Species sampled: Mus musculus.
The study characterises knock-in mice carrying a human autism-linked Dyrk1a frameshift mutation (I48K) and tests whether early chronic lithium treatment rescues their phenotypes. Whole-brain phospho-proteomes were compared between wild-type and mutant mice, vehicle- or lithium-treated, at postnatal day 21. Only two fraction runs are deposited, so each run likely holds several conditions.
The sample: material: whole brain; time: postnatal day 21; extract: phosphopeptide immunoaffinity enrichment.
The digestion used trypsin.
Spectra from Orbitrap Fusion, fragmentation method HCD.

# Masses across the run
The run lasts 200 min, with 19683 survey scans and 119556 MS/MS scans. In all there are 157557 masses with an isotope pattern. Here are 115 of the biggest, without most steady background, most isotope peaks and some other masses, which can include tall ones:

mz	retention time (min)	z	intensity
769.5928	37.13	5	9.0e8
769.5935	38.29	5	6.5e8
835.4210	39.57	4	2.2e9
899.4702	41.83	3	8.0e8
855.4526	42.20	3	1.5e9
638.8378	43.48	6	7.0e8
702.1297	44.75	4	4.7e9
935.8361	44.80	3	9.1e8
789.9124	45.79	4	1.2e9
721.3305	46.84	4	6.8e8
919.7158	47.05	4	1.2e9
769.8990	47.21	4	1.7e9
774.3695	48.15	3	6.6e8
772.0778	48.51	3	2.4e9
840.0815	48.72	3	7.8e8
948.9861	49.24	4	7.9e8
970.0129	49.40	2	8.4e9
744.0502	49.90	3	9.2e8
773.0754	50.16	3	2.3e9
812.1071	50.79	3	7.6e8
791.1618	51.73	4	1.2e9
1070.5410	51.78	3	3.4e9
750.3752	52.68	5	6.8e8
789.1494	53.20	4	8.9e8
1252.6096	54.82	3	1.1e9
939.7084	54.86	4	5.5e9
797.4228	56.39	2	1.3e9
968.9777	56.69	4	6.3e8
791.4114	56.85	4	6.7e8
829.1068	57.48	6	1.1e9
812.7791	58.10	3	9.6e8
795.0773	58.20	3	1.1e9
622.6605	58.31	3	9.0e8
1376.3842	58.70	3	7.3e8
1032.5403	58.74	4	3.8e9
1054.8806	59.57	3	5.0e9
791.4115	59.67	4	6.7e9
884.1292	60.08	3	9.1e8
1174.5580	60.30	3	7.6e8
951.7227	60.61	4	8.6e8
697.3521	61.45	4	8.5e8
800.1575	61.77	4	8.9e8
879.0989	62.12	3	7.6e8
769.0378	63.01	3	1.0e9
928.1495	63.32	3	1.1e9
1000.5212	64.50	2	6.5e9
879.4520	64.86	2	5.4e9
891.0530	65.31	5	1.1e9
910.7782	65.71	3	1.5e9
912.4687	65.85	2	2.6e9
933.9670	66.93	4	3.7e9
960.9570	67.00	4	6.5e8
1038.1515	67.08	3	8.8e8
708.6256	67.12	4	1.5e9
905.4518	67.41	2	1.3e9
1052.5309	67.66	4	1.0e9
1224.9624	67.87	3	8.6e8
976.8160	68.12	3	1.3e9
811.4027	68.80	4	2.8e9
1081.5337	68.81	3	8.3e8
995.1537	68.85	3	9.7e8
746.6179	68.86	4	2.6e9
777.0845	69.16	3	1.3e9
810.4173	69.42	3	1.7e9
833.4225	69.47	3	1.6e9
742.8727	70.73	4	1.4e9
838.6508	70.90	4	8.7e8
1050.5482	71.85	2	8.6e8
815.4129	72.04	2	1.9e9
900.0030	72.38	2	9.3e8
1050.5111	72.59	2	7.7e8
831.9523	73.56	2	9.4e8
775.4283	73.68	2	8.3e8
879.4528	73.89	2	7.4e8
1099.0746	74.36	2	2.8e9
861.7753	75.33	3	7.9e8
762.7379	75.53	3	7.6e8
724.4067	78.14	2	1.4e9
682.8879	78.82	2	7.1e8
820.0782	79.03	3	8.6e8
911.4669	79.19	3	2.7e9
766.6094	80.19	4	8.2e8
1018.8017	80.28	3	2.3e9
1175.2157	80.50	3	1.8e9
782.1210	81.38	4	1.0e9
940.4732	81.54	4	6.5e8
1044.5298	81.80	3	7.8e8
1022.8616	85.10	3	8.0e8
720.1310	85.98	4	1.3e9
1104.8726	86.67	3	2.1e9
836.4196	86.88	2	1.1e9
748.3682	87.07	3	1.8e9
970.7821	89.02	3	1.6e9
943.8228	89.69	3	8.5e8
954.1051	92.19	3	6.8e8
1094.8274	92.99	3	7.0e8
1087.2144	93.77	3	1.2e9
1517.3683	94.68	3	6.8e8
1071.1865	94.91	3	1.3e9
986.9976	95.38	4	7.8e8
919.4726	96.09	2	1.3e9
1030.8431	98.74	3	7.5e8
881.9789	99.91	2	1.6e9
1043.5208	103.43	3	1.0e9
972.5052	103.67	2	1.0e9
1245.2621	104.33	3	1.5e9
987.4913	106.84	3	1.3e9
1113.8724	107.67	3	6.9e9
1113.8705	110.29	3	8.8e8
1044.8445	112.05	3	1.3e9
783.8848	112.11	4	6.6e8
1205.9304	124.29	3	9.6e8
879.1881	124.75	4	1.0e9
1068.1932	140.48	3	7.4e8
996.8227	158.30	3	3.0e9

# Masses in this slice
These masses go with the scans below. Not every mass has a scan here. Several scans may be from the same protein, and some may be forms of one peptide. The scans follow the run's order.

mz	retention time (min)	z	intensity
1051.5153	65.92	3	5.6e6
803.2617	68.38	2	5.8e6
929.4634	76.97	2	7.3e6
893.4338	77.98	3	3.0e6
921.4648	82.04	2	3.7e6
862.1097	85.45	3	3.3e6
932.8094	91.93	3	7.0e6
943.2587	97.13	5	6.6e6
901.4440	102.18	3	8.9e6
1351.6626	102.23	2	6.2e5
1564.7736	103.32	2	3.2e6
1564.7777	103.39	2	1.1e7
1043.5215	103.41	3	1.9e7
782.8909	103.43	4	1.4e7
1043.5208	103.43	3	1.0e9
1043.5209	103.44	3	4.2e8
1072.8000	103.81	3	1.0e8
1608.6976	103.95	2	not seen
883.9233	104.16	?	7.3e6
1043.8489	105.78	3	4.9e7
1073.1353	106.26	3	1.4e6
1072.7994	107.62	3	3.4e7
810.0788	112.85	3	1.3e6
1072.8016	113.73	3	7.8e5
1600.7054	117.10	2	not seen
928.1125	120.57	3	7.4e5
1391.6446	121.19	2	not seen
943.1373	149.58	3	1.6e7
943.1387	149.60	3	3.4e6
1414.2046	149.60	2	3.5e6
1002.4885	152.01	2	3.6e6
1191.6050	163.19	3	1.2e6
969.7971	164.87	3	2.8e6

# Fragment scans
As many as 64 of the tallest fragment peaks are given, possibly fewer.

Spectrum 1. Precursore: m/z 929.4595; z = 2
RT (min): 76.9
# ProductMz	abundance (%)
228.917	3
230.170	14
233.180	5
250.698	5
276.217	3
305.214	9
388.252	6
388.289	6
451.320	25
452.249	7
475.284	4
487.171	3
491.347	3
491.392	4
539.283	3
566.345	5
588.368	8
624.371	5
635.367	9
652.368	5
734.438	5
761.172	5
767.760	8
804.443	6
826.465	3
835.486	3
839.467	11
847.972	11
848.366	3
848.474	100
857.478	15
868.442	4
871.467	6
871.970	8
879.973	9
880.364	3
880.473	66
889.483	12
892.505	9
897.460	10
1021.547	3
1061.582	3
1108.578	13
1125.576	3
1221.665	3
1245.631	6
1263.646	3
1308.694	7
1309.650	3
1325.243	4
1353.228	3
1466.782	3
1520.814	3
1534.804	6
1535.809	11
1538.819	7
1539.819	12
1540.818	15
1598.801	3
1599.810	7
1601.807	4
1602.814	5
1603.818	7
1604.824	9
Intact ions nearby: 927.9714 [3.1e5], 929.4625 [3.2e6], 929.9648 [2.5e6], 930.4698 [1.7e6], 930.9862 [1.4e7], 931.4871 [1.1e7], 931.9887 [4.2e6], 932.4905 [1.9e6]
Interpreted peaks: 305.214 intact tag, 451.320 y1, 452.249 b1, 475.284 b2-CH4SO, 539.283 b2, 566.345 y2, 588.368 b3-CH4SO, 624.371 a3, 635.367 y3-H3PO4, 652.368 b3, 734.438 y4-H3PO4, 804.443 b5-CH4SO, 835.486 y5-H3PO4, 868.442 b5, 880.473 precursor-H3PO4++, 892.505 y6-H3PO4, 897.460 precursor-CH4SO++, 1021.547 y7-H3PO4, 1061.582 b8-CH4SO, 1108.578 y8-H3PO4, 1125.576 b8, 1221.665 y9-H3PO4, 1308.694 y10-H3PO4
Matches:
* [TMTpro]-M[Oxidation]SISEGTVS[Phospho]DK[TMTpro] (0.99)
From: Microtubule-associated protein 1B (Map1b, P14873)

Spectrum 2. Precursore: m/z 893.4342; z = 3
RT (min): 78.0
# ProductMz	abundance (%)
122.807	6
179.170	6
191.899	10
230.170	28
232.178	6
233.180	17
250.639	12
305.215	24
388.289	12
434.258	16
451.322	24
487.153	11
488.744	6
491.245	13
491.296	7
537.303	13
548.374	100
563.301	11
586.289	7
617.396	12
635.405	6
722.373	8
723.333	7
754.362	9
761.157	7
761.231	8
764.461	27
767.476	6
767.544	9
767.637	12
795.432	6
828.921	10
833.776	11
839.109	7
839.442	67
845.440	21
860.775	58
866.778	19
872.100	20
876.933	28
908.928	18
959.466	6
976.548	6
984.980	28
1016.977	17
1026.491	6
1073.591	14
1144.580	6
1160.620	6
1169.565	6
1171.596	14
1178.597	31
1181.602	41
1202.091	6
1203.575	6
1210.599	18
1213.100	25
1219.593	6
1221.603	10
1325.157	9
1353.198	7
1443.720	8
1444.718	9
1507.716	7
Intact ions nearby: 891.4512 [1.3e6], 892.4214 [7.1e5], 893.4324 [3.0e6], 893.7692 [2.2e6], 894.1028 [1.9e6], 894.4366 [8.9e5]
Interpreted peaks: 305.215 intact tag, 434.258 b1, 451.322 y1, 488.744 b5++, 537.303 y7-H3PO4++, 548.374 y2, 563.301 b2, 586.289 y7++, 617.396 y3-H3PO4, 723.333 b3, 754.362 b10++, 764.461 y4-H3PO4, 860.775 precursor-H3PO4+++, 872.100 precursor-CH4SO+++, 908.928 b13++, 959.466 b5-NH3, 976.548 y6-H3PO4, 1016.977 b15-H3PO4++, 1073.591 y7-H3PO4, 1160.620 y8-H3PO4, 1443.720 b10-CH4SO, 1444.718 b10-CH4SO isotope, 1507.716 b10
Matches:
* [TMTpro]-EEC[Carbamidomethyl]PRPM[Oxidation]SISPPDFS[Phospho]PK[TMTpro] (0.99)
From: Microtubule-associated protein 1B (Map1b, P14873)

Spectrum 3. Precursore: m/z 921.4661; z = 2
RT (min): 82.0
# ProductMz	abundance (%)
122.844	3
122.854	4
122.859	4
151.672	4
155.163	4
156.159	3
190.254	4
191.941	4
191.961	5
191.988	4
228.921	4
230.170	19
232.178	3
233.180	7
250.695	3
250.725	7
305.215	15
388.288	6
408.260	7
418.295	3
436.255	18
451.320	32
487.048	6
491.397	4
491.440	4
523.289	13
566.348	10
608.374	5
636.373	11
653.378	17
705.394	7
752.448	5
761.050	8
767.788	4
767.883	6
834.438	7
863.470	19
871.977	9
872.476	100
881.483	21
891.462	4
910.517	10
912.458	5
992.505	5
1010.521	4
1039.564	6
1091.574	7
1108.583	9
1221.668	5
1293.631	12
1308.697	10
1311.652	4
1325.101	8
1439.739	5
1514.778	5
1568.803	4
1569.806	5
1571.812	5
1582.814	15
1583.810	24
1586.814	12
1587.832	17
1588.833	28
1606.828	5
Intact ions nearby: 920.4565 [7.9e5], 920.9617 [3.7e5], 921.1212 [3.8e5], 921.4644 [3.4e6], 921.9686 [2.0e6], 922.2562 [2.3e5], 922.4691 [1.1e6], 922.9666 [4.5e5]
Relative to scan 1, this peptide measures about 15.99 Da lighter. Recurring here: that scan's y1 and y2. Shifted by that mass: scan 1's b1 to 436.255, b2 to 523.289, b3 to 636.373.
Interpreted peaks: 305.215 intact tag, 408.260 a1, 436.255 b1, 451.320 y1, 523.289 b2, 566.348 y2, 608.374 a3, 636.373 b3, 653.378 y3, 705.394 b4-H3PO4, 752.448 y4, 834.438 b5-H3PO4, 872.476 precursor-H3PO4++, 891.462 b6-H3PO4, 910.517 y6, 912.458 precursor-H2O++, 992.505 b7-H3PO4, 1039.564 y7, 1091.574 b8-H3PO4, 1108.583 y8-H3PO4, 1221.668 y9-H3PO4, 1293.631 b10-H3PO4, 1308.697 y10-H3PO4
Matches:
* [TMTpro]-MSIS[Phospho]EGTVSDK[TMTpro] (0.99)
From: Microtubule-associated protein 1B (Map1b, P14873)

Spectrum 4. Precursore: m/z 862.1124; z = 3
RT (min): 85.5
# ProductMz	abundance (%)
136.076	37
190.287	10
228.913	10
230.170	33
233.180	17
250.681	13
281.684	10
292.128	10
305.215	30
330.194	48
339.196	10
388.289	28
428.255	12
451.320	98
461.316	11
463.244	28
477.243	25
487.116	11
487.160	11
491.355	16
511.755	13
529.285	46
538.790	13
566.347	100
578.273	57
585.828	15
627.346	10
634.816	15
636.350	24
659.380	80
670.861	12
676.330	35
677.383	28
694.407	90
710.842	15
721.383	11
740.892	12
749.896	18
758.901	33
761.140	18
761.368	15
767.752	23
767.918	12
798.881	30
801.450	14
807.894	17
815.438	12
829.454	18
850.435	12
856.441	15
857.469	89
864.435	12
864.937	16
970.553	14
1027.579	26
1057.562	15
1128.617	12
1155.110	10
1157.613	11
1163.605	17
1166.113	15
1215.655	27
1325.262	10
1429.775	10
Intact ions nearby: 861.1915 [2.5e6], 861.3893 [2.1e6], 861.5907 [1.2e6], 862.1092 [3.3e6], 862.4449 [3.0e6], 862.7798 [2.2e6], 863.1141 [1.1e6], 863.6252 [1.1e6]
Interpreted peaks: 136.076 immonium Y, 292.128 YQ internal, 305.215 intact tag, 330.194 b3-H3PO4++, 339.196 y3-NH3++, 428.255 b5-H3PO4++, 451.320 y1, 461.316 b1, 477.243 b5++, 511.755 b6-H2O++, 529.285 b7-H3PO4++, 566.347 y2, 578.273 b7++, 585.828 b8-H3PO4++, 634.816 b8++, 636.350 b9-H3PO4++, 659.380 b3-H3PO4, 676.330 b9-H2O++, 677.383 y3-NH3, 694.407 y3, 758.901 b12-H3PO4++, 798.881 b12-H2O++, 807.894 b12++, 815.438 b13-H3PO4++, 829.454 precursor-H3PO4+++, 856.441 precursor-NH3+++, 857.469 y4, 864.435 b13++, 864.937 b13++ isotope, 970.553 y5, 1027.579 y6, 1057.562 b7-H3PO4, 1128.617 y7, 1215.655 y8, 1429.775 y10
Matches:
* [TMTpro]-RES[Phospho]PVSDLTSTGLYQDK[TMTpro] (0.99)
From: Microtubule-associated protein 1B (Map1b, P14873)

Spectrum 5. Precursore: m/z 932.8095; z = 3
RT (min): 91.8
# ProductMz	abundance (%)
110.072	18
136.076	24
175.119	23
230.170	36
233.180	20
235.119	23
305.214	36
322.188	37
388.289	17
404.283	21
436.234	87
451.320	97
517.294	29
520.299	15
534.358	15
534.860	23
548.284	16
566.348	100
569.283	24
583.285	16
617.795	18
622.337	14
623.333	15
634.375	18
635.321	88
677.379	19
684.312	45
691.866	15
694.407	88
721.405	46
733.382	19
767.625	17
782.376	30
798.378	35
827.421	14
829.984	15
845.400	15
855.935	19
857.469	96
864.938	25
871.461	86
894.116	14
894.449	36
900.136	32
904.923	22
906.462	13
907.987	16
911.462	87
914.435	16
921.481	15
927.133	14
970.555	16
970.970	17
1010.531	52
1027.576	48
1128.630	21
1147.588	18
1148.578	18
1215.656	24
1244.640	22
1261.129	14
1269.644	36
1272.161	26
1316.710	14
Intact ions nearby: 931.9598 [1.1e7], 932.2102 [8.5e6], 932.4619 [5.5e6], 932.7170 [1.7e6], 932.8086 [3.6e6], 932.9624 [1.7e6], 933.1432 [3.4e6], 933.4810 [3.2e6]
Relative to scan 4, the neutral mass is about 212.09 Da heavier. Recurring here: that scan's y1, y2, y3, y4, y5, y6, y7 and y8. Moved by the same mass, divided by the ion's charge: scan 4's b5++ to 583.285 (b7++ here), b7++ to 684.312 (b9++ here).
Interpreted peaks: 136.076 immonium Y, 305.214 intact tag, 436.234 b5-H3PO4++, 451.320 y1, 517.294 b2, 566.348 y2, 583.285 b7++, 617.795 b8-H2O++, 635.321 b9-H3PO4++, 677.379 y3-NH3, 684.312 b9++, 691.866 b10-H3PO4++, 694.407 y3, 782.376 b11-H2O++, 857.469 y4, 864.938 b14-H3PO4++, 871.461 b5-H3PO4, 904.923 b14-H2O++, 921.481 b15-H3PO4++, 927.133 precursor-NH3+++, 970.555 y5, 1027.576 y6, 1128.630 y7, 1215.656 y8, 1269.644 b9-H3PO4, 1316.710 y9
Matches:
* [TMTpro]-PDRES[Phospho]PVSDLTSTGLYQDK[TMTpro] (0.99)
From: Microtubule-associated protein 1B (Map1b, P14873)

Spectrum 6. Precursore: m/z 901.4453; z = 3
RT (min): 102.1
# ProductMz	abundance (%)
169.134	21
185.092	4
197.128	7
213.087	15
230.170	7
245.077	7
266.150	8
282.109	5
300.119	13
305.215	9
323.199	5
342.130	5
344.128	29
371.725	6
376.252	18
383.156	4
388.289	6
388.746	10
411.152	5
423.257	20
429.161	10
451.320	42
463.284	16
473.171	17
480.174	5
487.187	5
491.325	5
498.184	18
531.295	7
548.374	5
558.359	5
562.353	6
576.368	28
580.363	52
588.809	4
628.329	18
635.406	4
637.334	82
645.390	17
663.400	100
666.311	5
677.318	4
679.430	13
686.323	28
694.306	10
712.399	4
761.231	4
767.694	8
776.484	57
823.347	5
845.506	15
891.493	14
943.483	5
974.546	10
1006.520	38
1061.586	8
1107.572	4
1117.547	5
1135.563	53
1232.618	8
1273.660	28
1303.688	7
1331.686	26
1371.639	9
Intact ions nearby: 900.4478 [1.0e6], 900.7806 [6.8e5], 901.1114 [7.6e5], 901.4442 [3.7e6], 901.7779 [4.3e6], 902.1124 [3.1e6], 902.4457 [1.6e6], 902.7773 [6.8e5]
Interpreted peaks: 169.134 PV-CO internal, 185.092 SP internal, 197.128 PV internal, 213.087 PD internal, 245.077 DE internal, 282.109 PDS-H2O internal, 300.119 PDS internal, 305.215 intact tag, 342.130 DEP internal, 344.128 PMD internal, 376.252 b1, 388.746 y4++, 423.257 y5-H3PO4++, 429.161 PDSE internal, 451.320 y1, 463.284 b2, 473.171 PMDE internal, 531.295 y7-H3PO4++, 548.374 a3, 558.359 b3-H2O, 562.353 y2-H2O, 576.368 b3, 580.363 y2, 588.809 y8-H3PO4++, 635.406 a4, 637.334 y9-H3PO4++, 645.390 b4-H2O, 663.400 b4, 677.318 y9-H2O++, 679.430 y3, 686.323 y9++, 776.484 y4, 845.506 y5-H3PO4, 891.493 b6, 943.483 y5, 974.546 y6-H3PO4, 1006.520 b7, 1061.586 y7-H3PO4, 1107.572 a8, 1117.547 b8-H2O, 1135.563 b8, 1232.618 b9, 1273.660 y9-H3PO4, 1303.688 a10, 1331.686 b10, 1371.639 y9
Matches:
* [TMTpro]-ASLSPMDEPVPDSES[Phospho]PVEK[TMTpro] (0.99)
From: Microtubule-associated protein 1B (Map1b, P14873)

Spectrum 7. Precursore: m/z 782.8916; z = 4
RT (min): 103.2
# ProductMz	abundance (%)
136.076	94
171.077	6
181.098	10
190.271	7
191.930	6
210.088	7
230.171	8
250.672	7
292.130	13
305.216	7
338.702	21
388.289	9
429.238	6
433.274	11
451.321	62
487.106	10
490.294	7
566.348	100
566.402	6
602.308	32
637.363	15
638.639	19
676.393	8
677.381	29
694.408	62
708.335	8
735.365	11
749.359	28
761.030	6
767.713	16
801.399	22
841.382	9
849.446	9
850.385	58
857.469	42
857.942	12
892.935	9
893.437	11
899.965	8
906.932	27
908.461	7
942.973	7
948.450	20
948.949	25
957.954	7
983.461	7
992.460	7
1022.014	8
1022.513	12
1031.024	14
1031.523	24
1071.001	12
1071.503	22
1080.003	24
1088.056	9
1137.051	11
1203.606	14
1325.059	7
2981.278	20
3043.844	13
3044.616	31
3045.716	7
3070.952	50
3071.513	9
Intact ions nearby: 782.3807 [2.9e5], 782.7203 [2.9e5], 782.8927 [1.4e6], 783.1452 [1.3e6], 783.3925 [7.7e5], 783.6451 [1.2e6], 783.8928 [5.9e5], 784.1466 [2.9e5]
Against scan 5, this peptide measures about 332.13 Da heavier. Recurring here: scan 5's y1, y2, y3 and y4. Shifted by that mass, divided by the ion's charge: scan 5's b7++ to 749.359 (b10++ here), b9++ to 850.385 (b12++ here).
Interpreted peaks: 136.076 immonium Y, 292.130 YQ internal, 305.216 intact tag, 338.702 y3-H2O++, 429.238 y4++, 433.274 b1, 451.321 y1, 490.294 b2, 566.348 y2, 602.308 b8-H3PO4++, 637.363 b3, 676.393 y3-H2O, 677.381 y3-NH3, 694.408 y3, 749.359 b10++, 801.399 b12-H3PO4++, 841.382 b12-H2O++, 849.446 b5, 850.385 b12++, 857.469 y4, 857.942 b13-H3PO4++, 906.932 b13++, 908.461 b14-H3PO4++, 948.450 b14-H2O++, 948.949 b14-NH3++, 992.460 b15-NH3++, 1031.024 b17-H3PO4++, 1031.523 b17-H3PO4++ isotope, 1071.001 b17-H2O++, 1071.503 b17-NH3++, 1080.003 b17++, 1203.606 b8-H3PO4
Matches:
* [TMTpro]-QGFPDRES[Phospho]PVSDLTSTGLYQDK[TMTpro] (0.99)
From: Microtubule-associated protein 1B (Map1b, P14873)

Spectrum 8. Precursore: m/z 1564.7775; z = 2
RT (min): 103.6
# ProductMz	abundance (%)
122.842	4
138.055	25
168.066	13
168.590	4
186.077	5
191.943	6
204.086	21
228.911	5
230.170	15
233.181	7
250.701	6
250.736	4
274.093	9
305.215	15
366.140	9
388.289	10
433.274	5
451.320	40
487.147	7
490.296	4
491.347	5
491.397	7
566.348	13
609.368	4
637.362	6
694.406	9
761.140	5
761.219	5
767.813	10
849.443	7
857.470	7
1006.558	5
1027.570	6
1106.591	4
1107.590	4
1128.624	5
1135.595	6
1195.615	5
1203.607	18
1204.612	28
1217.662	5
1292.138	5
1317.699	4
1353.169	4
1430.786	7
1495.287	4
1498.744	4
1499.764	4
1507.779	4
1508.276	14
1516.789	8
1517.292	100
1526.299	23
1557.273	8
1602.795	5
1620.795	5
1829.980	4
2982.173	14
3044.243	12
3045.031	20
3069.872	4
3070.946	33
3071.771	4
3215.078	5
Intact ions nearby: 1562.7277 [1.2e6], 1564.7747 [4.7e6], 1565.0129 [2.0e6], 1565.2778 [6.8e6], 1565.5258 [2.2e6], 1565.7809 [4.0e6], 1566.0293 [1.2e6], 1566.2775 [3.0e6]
Interpreted peaks: 305.215 intact tag, 433.274 b1, 451.320 y1, 490.296 b2, 566.348 y2, 609.368 a3, 637.362 b3, 694.406 y3, 849.443 b5, 857.470 y4, 1027.570 y6, 1128.624 y7, 1203.607 b8-H3PO4
Matches:
* [TMTpro]-QGFPDRES[Phospho]PVSDLTSTGLYQDK[TMTpro] (0.40)
* [TMTpro]-QGFPDRESPVS[Phospho]DLTSTGLYQDK[TMTpro] (0.25)
* [TMTpro]-QGFPDRESPVSDLTS[Phospho]TGLYQDK[TMTpro] (0.25)
* [TMTpro]-QGFPDRESPVSDLT[Phospho]STGLYQDK[TMTpro] (0.10)
The fragments leave the site open.
From: Microtubule-associated protein 1B (Map1b, P14873)

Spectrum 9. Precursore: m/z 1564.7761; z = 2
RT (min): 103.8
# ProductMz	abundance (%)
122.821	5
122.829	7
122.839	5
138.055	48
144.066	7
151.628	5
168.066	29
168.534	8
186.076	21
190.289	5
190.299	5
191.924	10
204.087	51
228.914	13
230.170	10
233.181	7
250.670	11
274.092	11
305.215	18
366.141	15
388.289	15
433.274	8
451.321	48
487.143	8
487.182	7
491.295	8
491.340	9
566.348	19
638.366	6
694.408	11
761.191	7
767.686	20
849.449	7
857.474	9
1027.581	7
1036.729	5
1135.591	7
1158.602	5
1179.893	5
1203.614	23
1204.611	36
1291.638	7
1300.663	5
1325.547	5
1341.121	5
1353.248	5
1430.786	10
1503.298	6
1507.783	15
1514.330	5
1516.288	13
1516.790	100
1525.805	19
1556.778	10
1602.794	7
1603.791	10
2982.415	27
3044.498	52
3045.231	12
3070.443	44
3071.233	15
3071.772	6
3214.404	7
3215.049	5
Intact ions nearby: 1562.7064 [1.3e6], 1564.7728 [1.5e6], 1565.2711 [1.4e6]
The same neutral mass as scan 7, at another charge. The peaks in common include that scan's b1, b5, y1, y2, y3 and y4.
Interpreted peaks: 305.215 intact tag, 433.274 b1, 451.321 y1, 566.348 y2, 694.408 y3, 849.449 b5, 857.474 y4, 1027.581 y6, 1203.614 b8-H3PO4, 1300.663 b9-H3PO4
Matches:
* [TMTpro]-QGFPDRES[Phospho]PVSDLTSTGLYQDK[TMTpro] (0.50)
* [TMTpro]-QGFPDRESPVS[Phospho]DLTSTGLYQDK[TMTpro] (0.25)
* [TMTpro]-QGFPDRESPVSDLTS[Phospho]TGLYQDK[TMTpro] (0.05)
The fragments leave the site open.
From: Microtubule-associated protein 1B (Map1b, P14873), if the peptide is right

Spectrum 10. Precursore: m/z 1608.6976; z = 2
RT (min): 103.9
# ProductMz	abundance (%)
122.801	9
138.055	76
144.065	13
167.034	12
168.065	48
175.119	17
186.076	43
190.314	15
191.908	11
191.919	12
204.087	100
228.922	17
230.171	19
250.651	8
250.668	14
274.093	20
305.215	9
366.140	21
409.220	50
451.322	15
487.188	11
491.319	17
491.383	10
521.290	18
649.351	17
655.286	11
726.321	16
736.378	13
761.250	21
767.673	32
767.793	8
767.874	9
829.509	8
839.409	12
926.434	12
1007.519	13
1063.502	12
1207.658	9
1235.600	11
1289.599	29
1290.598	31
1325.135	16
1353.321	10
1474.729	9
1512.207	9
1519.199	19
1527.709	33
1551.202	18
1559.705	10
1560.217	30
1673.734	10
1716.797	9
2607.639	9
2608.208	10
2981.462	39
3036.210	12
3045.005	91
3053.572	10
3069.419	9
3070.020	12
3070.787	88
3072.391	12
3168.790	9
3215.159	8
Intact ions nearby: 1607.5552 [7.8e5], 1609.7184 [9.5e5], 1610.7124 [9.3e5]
Interpreted peaks: 175.119 y1, 305.215 intact tag, 409.220 y3, 521.290 b2, 649.351 b3, 655.286 y5, 726.321 y6, 736.378 b4, 839.409 y7, 926.434 y8, 1063.502 y9, 1289.599 y11, 1290.598 y11 isotope, 1559.705 precursor-H3PO4++, 1560.217 precursor-H3PO4++ isotope, 1673.734 y15-NH3
Matches:
* [TMTpro]-SEQSS[Phospho]M[Oxidation]SIEFGQESPEHSLAMDFSR (0.55)
* [TMTpro]-SEQSSM[Oxidation]S[Phospho]IEFGQESPEHSLAMDFSR (0.25)
The fragments leave the site open.
From: Microtubule-associated protein 1B (Map1b, P14873)

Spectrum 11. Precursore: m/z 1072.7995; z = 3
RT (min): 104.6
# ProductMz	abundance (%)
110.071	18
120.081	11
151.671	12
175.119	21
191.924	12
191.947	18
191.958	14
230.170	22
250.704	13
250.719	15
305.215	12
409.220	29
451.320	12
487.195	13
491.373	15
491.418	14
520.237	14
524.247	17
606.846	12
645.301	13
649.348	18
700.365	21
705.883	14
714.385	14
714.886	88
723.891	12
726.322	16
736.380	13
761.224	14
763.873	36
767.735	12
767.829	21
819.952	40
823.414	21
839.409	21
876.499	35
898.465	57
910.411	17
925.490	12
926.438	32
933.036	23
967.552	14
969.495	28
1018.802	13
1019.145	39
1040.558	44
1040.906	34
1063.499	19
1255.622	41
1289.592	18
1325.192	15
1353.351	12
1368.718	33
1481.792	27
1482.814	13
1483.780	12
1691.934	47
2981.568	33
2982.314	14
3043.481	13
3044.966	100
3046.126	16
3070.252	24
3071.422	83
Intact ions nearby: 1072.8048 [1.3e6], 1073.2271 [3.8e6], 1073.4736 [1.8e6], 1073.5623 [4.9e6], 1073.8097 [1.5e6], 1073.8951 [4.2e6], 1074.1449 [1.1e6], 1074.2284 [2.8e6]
Interpreted peaks: 110.071 immonium H, 120.081 immonium F, 175.119 y1, 305.215 intact tag, 409.220 y3, 524.247 y4, 645.301 y11++, 649.348 b3, 726.322 y6, 736.380 b4, 823.414 b5, 839.409 y7, 910.411 y16-H3PO4++, 926.438 y8, 1063.499 y9, 1289.592 y11
Matches:
* [TMTpro]-SEQSSM[Oxidation]SIEFGQES[Phospho]PEHSLAMDFSR (0.55)
* [TMTpro]-SEQSSM[Oxidation]S[Phospho]IEFGQESPEHSLAMDFSR (0.40)
The fragments leave the site open.
From: Microtubule-associated protein 1B (Map1b, P14873)

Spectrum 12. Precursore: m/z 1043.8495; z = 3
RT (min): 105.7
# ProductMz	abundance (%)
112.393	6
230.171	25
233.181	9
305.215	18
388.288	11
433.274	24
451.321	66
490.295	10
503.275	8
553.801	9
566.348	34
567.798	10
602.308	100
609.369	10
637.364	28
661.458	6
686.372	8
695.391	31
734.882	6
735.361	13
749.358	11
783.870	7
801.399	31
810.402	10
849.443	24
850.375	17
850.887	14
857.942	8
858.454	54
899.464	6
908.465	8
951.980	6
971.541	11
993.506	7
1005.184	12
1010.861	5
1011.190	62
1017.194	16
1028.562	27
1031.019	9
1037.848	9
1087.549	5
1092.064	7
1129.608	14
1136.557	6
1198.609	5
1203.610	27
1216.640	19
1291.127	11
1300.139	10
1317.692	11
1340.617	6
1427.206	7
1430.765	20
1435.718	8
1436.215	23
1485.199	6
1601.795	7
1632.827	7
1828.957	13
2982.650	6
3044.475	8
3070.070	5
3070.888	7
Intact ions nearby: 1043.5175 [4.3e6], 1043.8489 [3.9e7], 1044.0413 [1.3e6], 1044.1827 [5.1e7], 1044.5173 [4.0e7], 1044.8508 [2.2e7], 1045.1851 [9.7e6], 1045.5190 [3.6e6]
Against scan 7, the neutral mass is about 0.99 Da heavier. The peaks in common include that scan's b1, b2, b3, b5, y1 and y2. Shifted by that mass: scan 7's y3 to 695.391, y4 to 858.454.
Interpreted peaks: 305.215 intact tag, 433.274 b1, 451.321 y1, 490.295 b2, 503.275 b6++, 566.348 y2, 567.798 b7++, 602.308 b8-H2O++, 609.369 a3, 637.364 b3, 695.391 y3, 801.399 b12-H2O++, 810.402 b12++, 849.443 b5, 857.942 b13-H2O++, 858.454 y4, 908.465 b14-H2O++, 951.980 b15-H3PO4++, 971.541 y5, 1011.190 precursor-H3PO4+++, 1028.562 y6, 1031.019 b17-H3PO4++, 1037.848 precursor-H2O+++, 1087.549 b18-H3PO4++, 1092.064 y17-H3PO4++, 1129.608 y7, 1203.610 b8-H2O, 1291.127 b21-H3PO4++, 1300.139 y21-H3PO4++, 1340.617 y21-NH3++, 1601.795 b12-H2O
Matches:
* [TMTpro]-QGFPDRESPVSDLTS[Phospho]TGLYQ[Deamidated]DK[TMTpro] (0.90)
From: Microtubule-associated protein 1B (Map1b, P14873)

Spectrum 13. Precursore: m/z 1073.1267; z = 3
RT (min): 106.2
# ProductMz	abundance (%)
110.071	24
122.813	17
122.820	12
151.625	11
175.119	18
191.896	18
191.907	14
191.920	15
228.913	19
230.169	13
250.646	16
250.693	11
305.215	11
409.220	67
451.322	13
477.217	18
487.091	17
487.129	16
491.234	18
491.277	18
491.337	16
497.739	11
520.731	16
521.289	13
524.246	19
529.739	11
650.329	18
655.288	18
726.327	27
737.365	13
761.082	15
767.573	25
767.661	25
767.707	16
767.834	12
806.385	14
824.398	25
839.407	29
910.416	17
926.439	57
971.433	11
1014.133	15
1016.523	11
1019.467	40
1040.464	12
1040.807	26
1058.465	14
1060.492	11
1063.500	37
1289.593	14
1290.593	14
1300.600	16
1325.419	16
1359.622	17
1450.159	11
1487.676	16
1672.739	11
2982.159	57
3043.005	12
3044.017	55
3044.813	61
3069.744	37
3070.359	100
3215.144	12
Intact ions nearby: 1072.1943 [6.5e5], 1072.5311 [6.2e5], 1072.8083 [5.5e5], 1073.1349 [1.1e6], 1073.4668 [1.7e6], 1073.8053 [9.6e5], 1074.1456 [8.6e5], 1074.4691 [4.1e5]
Interpreted peaks: 110.071 immonium H, 175.119 y1, 305.215 intact tag, 409.220 y3, 521.289 b2, 524.246 y4, 650.329 b3, 655.288 y5, 726.327 y6, 806.385 b5-H3PO4, 839.407 y7, 910.416 y16-H2O++, 926.439 y8, 1063.500 y9, 1289.593 y11, 1290.593 y11 isotope, 1672.739 y15-H2O
Matches:
* [TMTpro]-SEQ[Deamidated]S[Phospho]SM[Oxidation]SIEFGQESPEHSLAMDFSR (0.90)
From: Microtubule-associated protein 1B (Map1b, P14873)

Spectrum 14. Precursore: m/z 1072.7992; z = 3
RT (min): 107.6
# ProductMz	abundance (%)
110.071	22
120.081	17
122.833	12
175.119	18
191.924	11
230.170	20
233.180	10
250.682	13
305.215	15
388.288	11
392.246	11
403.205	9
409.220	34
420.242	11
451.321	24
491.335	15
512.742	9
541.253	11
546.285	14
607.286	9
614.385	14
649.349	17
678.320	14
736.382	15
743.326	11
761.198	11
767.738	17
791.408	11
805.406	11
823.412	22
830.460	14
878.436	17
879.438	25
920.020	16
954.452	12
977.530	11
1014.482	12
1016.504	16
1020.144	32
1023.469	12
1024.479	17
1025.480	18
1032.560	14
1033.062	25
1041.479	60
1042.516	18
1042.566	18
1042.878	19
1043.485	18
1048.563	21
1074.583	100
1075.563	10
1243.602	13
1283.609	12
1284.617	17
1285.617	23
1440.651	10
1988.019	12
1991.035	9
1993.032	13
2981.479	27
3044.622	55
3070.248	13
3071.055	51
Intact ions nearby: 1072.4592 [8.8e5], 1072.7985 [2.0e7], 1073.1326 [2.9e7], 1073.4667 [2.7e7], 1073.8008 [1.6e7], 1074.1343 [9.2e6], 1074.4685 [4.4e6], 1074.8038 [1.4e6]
Interpreted peaks: 110.071 immonium H, 120.081 immonium F, 175.119 y1, 305.215 intact tag, 392.246 b1, 409.220 y3, 607.286 y5-CH4SO, 649.349 b3, 678.320 y6-CH4SO, 736.382 b4, 791.408 y7-CH4SO, 805.406 b5-H2O, 823.412 b5, 954.452 b6, 1023.469 b7-H2O, 1041.479 b7, 1283.609 b9, 1284.617 b9 isotope, 1285.617 b9 2nd isotope
Matches:
* [TMTpro]-SEQSSMSIEFGQESPEHS[Phospho]LAM[Oxidation]DFSR (0.45)
* [TMTpro]-SEQSSMSIEFGQES[Phospho]PEHSLAM[Oxidation]DFSR (0.45)
The fragments leave the site open.
From: Microtubule-associated protein 1B (Map1b, P14873)

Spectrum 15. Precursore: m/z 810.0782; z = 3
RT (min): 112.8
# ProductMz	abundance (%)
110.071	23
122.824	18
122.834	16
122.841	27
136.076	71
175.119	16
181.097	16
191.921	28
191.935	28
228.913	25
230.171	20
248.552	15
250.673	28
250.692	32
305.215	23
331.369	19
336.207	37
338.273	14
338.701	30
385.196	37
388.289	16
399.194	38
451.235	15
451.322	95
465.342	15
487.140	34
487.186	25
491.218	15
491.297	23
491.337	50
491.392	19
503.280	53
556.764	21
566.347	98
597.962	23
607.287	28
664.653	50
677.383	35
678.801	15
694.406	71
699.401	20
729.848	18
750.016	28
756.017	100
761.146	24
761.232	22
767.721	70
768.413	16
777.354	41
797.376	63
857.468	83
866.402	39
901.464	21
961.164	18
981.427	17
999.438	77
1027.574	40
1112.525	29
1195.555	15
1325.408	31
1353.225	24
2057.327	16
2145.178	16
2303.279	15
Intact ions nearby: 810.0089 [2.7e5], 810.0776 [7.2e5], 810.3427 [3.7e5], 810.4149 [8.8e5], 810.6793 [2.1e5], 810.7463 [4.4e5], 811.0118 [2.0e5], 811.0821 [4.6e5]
Against scan 4, the neutral mass is about 156.10 Da lighter. The peaks in common include that scan's y1, y2, y3, y4 and y6.
Interpreted peaks: 136.076 immonium Y, 305.215 intact tag, 338.701 y3-H2O++, 451.322 y1, 503.280 b2-H3PO4, 566.347 y2, 677.383 y3-NH3, 694.406 y3, 699.401 b4-H3PO4, 797.376 b4, 857.468 y4, 866.402 b5-H2O, 901.464 b6-H3PO4, 981.427 b6-H2O, 999.438 b6, 1027.574 y6, 1112.525 b7, 1195.555 b8-H2O
Matches:
* [TMTpro]-ES[Phospho]PVSDLTSTGLYQDK[TMTpro] (0.99)
From: Microtubule-associated protein 1B (Map1b, P14873)

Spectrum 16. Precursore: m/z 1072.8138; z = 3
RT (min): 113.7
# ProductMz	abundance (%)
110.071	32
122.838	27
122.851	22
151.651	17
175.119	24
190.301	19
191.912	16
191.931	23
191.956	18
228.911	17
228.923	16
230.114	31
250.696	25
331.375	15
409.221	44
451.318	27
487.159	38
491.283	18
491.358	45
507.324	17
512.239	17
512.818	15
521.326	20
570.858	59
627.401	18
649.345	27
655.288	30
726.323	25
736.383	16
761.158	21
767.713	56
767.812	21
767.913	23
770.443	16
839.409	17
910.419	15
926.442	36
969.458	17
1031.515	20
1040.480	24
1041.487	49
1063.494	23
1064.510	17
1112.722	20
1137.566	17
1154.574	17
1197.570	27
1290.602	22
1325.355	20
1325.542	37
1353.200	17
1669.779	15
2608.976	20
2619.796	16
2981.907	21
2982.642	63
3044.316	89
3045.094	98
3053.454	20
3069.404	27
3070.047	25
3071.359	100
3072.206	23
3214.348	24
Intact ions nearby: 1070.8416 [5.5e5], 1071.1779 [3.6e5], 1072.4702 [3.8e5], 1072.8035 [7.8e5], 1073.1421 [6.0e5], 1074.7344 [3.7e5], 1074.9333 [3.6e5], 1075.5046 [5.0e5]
Compared with scan 13, the neutral mass is about 0.94 Da lighter. Shared peaks include scan 13's y1, y3, y5, y6, y7, y8 and y9.
Interpreted peaks: 110.071 immonium H, 175.119 y1, 409.221 y3, 649.345 b3, 655.288 y5, 726.323 y6, 736.383 b4, 839.409 y7, 910.419 y16-H2O++, 926.442 y8, 1040.480 y18++, 1063.494 y9
Matches:
* [TMTpro]-SEQSS[Phospho]M[Oxidation]SIEFGQESPEHSLAMDFSR (0.55)
* [TMTpro]-SEQSSM[Oxidation]S[Phospho]IEFGQESPEHSLAMDFSR (0.20)
* [TMTpro]-SEQSSM[Oxidation]SIEFGQES[Phospho]PEHSLAMDFSR (0.05)
The fragments leave the site open.
From: Microtubule-associated protein 1B (Map1b, P14873)

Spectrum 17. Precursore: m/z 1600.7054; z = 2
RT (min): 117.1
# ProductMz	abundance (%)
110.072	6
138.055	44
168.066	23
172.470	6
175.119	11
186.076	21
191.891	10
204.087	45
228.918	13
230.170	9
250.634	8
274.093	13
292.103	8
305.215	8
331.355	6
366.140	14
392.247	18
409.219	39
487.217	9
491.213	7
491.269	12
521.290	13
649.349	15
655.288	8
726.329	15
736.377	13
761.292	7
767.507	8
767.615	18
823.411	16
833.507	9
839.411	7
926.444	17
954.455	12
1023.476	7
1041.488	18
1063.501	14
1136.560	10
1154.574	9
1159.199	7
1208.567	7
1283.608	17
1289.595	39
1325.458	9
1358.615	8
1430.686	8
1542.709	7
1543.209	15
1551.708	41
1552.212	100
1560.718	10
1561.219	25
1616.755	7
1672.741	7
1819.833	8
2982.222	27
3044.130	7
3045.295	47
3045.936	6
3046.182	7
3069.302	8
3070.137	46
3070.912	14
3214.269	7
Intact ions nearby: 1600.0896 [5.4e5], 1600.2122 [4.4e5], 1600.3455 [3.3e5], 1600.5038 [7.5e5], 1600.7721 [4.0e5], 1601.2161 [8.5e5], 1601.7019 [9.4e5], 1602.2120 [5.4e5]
Compared with scan 13, the neutral mass is about 16.96 Da lighter. Shared peaks include scan 13's y1, y3, y5, y6, y7, y8, y9 and y11.
Interpreted peaks: 110.072 immonium H, 175.119 y1, 305.215 intact tag, 392.247 b1, 409.219 y3, 521.290 b2, 649.349 b3, 655.288 y5, 726.329 y6, 736.377 b4, 823.411 b5, 839.411 y7, 926.444 y8, 954.455 b6, 1023.476 b7-H2O, 1041.488 b7, 1063.501 y9, 1136.560 b8-H2O, 1154.574 b8, 1283.608 b9, 1289.595 y11, 1358.615 y12-H3PO4, 1430.686 b10, 1551.708 precursor-H3PO4++, 1552.212 precursor-H3PO4++ isotope, 1672.741 y15-H3PO4
Matches:
* [TMTpro]-SEQSSMSIEFGQES[Phospho]PEHSLAMDFSR (0.99)
From: Microtubule-associated protein 1B (Map1b, P14873)

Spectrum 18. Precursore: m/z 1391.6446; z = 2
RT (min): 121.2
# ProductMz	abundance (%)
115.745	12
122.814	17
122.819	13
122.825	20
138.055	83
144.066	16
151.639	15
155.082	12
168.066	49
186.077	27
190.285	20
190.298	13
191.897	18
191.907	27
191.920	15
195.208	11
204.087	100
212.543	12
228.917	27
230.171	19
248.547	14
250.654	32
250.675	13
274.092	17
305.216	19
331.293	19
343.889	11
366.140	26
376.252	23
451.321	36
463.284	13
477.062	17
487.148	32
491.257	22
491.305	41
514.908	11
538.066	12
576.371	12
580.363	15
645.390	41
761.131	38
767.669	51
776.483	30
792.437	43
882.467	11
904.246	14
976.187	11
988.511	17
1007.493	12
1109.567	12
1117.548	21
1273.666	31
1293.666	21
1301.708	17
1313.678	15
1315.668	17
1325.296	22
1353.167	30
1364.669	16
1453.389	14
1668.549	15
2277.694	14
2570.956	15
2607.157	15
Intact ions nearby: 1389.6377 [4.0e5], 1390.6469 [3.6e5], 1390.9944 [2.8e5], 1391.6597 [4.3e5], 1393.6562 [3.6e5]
Against scan 6, this peptide measures about 79.96 Da heavier. The peaks in common include that scan's b1, b2, b3, y1, y2 and y4.
Interpreted peaks: 305.216 intact tag, 376.252 b1, 451.321 y1, 463.284 b2, 576.371 b3, 580.363 y2, 645.390 b4-H3PO4, 776.483 y4, 988.511 b7-H3PO4, 1117.548 b8-H3PO4, 1273.666 y9-H3PO4, 1313.678 b10-H3PO4
Matches:
* [TMTpro]-ASLS[Phospho]PMDEPVPDSES[Phospho]PVEK[TMTpro] (0.85)
* [TMTpro]-ASLS[Phospho]PMDEPVPDS[Phospho]ESPVEK[TMTpro] (0.10)
The fragments leave the site open.
From: Microtubule-associated protein 1B (Map1b, P14873)

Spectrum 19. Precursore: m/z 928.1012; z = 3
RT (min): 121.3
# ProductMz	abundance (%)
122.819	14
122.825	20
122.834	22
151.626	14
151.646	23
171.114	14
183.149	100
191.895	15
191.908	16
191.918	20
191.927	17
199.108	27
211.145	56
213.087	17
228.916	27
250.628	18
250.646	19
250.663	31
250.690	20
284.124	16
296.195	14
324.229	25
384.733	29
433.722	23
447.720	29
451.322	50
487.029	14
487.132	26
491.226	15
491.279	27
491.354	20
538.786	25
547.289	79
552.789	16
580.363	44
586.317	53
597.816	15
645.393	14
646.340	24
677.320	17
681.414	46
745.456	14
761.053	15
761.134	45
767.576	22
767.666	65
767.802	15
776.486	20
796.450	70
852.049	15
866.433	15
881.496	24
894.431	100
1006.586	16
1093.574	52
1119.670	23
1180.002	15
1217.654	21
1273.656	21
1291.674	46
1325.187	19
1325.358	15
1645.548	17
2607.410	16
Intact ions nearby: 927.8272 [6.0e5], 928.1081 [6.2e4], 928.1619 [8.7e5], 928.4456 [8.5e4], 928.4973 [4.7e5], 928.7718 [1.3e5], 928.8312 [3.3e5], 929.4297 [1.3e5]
Same neutral mass as scan 18, at another charge and at about the same time. A modification may sit on another residue here, which would move the fragments between the two sites. Shared peaks include scan 18's y1, y2 and y4.
Interpreted peaks: 451.322 y1, 580.363 y2, 597.816 y8++, 646.340 y9++, 776.486 y4, 866.433 y13++, 1273.656 y9-H2O, 1291.674 y9
Matches:
* [TMTpro]-AS[Phospho]LS[Phospho]PMDEPVPDSESPVEK[TMTpro] (0.70)
* [TMTpro]-ASLS[Phospho]PMDEPVPDSES[Phospho]PVEK[TMTpro] (0.15)
The fragments leave the site open.
From: Microtubule-associated protein 1B (Map1b, P14873)

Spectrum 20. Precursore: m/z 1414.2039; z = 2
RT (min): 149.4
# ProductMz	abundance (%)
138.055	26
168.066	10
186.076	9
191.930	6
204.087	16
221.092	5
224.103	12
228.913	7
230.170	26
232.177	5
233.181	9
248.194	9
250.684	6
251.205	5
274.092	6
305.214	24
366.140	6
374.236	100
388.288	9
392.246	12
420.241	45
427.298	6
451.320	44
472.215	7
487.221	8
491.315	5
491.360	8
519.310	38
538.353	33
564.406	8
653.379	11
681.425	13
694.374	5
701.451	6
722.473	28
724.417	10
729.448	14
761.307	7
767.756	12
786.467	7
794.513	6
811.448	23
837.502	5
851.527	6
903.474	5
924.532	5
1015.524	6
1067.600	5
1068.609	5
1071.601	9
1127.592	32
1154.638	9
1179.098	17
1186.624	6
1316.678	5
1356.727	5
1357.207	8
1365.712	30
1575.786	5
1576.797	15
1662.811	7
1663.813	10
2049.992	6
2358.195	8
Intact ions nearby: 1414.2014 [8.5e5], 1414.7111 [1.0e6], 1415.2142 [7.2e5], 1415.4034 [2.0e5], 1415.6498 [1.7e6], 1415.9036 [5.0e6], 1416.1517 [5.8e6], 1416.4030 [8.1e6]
Interpreted peaks: 305.214 intact tag, 451.320 y1, 472.215 b1, 538.353 y2, 653.379 y3, 681.425 b4-H3PO4, 724.417 y4, 794.513 b5-H3PO4, 811.448 y5, 851.527 b6-H3PO4, 924.532 y6, 1067.600 b8-H3PO4, 1068.609 b8-H3PO4 isotope, 1071.601 y7, 1154.638 b9-H3PO4, 1186.624 y8, 1575.786 y11, 1662.811 y12, 1663.813 y12 isotope
Matches:
* [TMTpro]-S[Phospho]PPLLGSESPYEDFLSADSK[TMTpro] (0.99)
From: Microtubule-associated protein 1B (Map1b, P14873)

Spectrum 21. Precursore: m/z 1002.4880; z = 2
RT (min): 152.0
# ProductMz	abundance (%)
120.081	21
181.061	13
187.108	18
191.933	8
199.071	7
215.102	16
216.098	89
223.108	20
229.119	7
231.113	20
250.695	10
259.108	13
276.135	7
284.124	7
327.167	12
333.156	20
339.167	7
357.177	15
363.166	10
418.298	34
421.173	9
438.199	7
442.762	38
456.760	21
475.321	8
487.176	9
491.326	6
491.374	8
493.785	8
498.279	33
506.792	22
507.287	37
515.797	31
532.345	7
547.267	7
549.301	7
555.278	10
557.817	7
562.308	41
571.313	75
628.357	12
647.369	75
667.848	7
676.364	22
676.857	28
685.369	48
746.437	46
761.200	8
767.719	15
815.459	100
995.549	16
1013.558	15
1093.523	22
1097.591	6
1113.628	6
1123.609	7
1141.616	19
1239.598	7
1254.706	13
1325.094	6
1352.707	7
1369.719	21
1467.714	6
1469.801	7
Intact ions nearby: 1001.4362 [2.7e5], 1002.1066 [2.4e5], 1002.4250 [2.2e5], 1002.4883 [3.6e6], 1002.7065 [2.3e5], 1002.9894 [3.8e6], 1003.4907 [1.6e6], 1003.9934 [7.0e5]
Interpreted peaks: 120.081 immonium F, 223.108 y2, 327.167 PTQ internal, 333.156 y3-H2O, 357.177 QID internal, 363.166 SQF internal, 418.298 b1, 421.173 y4-NH3, 438.199 y4, 475.321 b2, 532.345 b3, 555.278 PTQID internal, 647.369 b4, 746.437 b5, 815.459 b6-H3PO4, 1013.558 b8-H3PO4, 1093.523 b8-H2O, 1141.616 b9-H3PO4, 1239.598 b9, 1254.706 b10-H3PO4, 1369.719 b11-H3PO4, 1467.714 b11
Matches:
* [TMTpro]-LGGDVS[Phospho]PTQIDVSQFG (0.99)
From: Microtubule-associated protein 1B (Map1b, P14873)

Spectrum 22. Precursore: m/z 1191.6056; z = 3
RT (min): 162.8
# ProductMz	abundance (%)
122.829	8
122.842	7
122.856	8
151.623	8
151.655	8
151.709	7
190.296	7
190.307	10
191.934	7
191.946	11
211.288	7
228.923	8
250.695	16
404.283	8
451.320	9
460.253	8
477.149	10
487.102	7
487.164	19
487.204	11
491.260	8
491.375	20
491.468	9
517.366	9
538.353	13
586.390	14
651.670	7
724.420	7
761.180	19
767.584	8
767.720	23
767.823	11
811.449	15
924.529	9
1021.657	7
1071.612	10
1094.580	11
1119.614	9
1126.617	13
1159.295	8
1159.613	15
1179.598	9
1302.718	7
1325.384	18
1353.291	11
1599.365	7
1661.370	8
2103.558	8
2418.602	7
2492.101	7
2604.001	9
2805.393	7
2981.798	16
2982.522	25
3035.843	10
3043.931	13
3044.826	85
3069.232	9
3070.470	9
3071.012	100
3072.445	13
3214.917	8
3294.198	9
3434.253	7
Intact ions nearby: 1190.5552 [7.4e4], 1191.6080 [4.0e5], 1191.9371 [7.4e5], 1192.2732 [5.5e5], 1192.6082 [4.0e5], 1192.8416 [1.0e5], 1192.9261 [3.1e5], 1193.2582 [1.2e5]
Relative to scan 20, the neutral mass is about 745.40 Da heavier. The peaks in common include scan 20's y1, y2, y4, y5, y6 and y7.
Interpreted peaks: 404.283 b1, 451.320 y1, 517.366 b2, 538.353 y2, 586.390 b3-H3PO4, 724.420 y4, 811.449 y5, 924.529 y6, 1071.612 y7, 1119.614 b7-H3PO4
Matches:
* [TMTpro]-VLS[Phospho]PLRS[Phospho]PPLLGSESPYEDFLSADSK[TMTpro] (0.50)
* [TMTpro]-VLS[Phospho]PLRSPPLLGSES[Phospho]PYEDFLSADSK[TMTpro] (0.20)
* [TMTpro]-VLS[Phospho]PLRSPPLLGS[Phospho]ESPYEDFLSADSK[TMTpro] (0.05)
The fragments leave the site open.
From: Microtubule-associated protein 1B (Map1b, P14873), if the peptide is right

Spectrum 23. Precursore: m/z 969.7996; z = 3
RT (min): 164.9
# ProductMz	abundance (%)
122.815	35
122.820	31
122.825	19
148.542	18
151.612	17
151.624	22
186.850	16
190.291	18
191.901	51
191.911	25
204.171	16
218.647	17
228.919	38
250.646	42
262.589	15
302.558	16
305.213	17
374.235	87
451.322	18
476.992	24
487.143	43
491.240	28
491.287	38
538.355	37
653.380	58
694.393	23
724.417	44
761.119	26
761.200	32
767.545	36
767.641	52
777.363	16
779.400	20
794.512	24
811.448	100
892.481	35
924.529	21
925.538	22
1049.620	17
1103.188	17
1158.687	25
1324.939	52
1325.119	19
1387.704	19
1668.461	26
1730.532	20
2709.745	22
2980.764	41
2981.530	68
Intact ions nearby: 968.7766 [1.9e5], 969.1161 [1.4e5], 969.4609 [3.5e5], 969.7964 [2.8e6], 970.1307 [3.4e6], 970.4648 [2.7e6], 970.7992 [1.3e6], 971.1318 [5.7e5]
Compared with scan 20, the neutral mass is about 79.98 Da heavier. Shared peaks include that scan's y1, y2, y3, y4, y5 and y6.
Interpreted peaks: 305.213 intact tag, 451.322 y1, 538.355 y2, 653.380 y3, 724.417 y4, 779.400 b4, 794.512 b5-H3PO4, 811.448 y5, 892.481 b5, 924.529 y6, 925.538 y6 isotope
Matches:
* [TMTpro]-S[Phospho]PPLLGSES[Phospho]PYEDFLSADSK[TMTpro] (0.60)
* [TMTpro]-S[Phospho]PPLLGS[Phospho]ESPYEDFLSADSK[TMTpro] (0.25)
The fragments leave the site open.
From: Microtubule-associated protein 1B (Map1b, P14873)

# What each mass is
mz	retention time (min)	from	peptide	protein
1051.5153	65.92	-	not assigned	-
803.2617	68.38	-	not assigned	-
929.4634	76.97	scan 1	[TMTpro]-M[Oxidation]SISEGTVS[Phospho]DK[TMTpro]	Map1b
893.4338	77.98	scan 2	[TMTpro]-EEC[Carbamidomethyl]PRPM[Oxidation]SISPPDFS[Phospho]PK[TMTpro]	Map1b
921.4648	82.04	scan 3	[TMTpro]-MSIS[Phospho]EGTVSDK[TMTpro]	Map1b
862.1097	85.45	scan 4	[TMTpro]-RES[Phospho]PVSDLTSTGLYQDK[TMTpro]	Map1b
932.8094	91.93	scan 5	[TMTpro]-PDRES[Phospho]PVSDLTSTGLYQDK[TMTpro]	Map1b
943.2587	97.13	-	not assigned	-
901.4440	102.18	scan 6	[TMTpro]-ASLSPMDEPVPDSES[Phospho]PVEK[TMTpro]	Map1b
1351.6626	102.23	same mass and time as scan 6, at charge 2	[TMTpro]-ASLSPMDEPVPDSES[Phospho]PVEK[TMTpro]	Map1b
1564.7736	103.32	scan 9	[TMTpro]-QGFPDRES[Phospho]PVSDLTSTGLYQDK[TMTpro] (uncertain)	Map1b, if the peptide is right
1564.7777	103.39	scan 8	[TMTpro]-QGFPDRES[Phospho]PVSDLTSTGLYQDK[TMTpro] (site uncertain)	Map1b
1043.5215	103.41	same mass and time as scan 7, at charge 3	[TMTpro]-QGFPDRES[Phospho]PVSDLTSTGLYQDK[TMTpro]	Map1b
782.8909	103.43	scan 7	[TMTpro]-QGFPDRES[Phospho]PVSDLTSTGLYQDK[TMTpro]	Map1b
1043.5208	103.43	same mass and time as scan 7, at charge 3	[TMTpro]-QGFPDRES[Phospho]PVSDLTSTGLYQDK[TMTpro]	Map1b
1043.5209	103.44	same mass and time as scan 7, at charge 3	[TMTpro]-QGFPDRES[Phospho]PVSDLTSTGLYQDK[TMTpro]	Map1b
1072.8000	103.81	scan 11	[TMTpro]-SEQSSM[Oxidation]SIEFGQES[Phospho]PEHSLAMDFSR (site uncertain)	Map1b
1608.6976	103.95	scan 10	[TMTpro]-SEQSS[Phospho]M[Oxidation]SIEFGQESPEHSLAMDFSR (site uncertain)	Map1b
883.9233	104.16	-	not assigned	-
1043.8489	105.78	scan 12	[TMTpro]-QGFPDRESPVSDLTS[Phospho]TGLYQ[Deamidated]DK[TMTpro]	Map1b
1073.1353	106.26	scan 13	[TMTpro]-SEQ[Deamidated]S[Phospho]SM[Oxidation]SIEFGQESPEHSLAMDFSR	Map1b
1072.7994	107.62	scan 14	[TMTpro]-SEQSSMSIEFGQESPEHS[Phospho]LAM[Oxidation]DFSR (site uncertain)	Map1b
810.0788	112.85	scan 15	[TMTpro]-ES[Phospho]PVSDLTSTGLYQDK[TMTpro]	Map1b
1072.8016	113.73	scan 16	[TMTpro]-SEQSS[Phospho]M[Oxidation]SIEFGQESPEHSLAMDFSR (site uncertain)	Map1b
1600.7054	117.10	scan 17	[TMTpro]-SEQSSMSIEFGQES[Phospho]PEHSLAMDFSR	Map1b
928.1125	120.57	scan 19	[TMTpro]-AS[Phospho]LS[Phospho]PMDEPVPDSESPVEK[TMTpro] (site uncertain)	Map1b
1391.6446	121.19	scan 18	[TMTpro]-ASLS[Phospho]PMDEPVPDSES[Phospho]PVEK[TMTpro] (site uncertain)	Map1b
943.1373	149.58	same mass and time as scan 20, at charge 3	[TMTpro]-S[Phospho]PPLLGSESPYEDFLSADSK[TMTpro]	Map1b
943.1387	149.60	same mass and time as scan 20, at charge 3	[TMTpro]-S[Phospho]PPLLGSESPYEDFLSADSK[TMTpro]	Map1b
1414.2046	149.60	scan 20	[TMTpro]-S[Phospho]PPLLGSESPYEDFLSADSK[TMTpro]	Map1b
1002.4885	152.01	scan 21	[TMTpro]-LGGDVS[Phospho]PTQIDVSQFG	Map1b
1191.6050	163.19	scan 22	[TMTpro]-VLS[Phospho]PLRS[Phospho]PPLLGSESPYEDFLSADSK[TMTpro] (uncertain)	Map1b, if the peptide is right
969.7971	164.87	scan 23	[TMTpro]-S[Phospho]PPLLGSES[Phospho]PYEDFLSADSK[TMTpro] (site uncertain)	Map1b

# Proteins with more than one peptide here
- Scans 1, 2, 3, 4, 5, 6, 7, 8, 10, 11, 12, 13, 14, 15, 16, 17, 18, 19, 20, 21 and 23: 10 peptides of Microtubule-associated protein 1B (Map1b, P14873). These scans cover residues 1370-1388, 1395-1414, 1431-1452, 1492-1507, 1515-1525, 1607-1623 and 1636-1660 of its 2464 residues. Scans 9 and 22 may belong here too.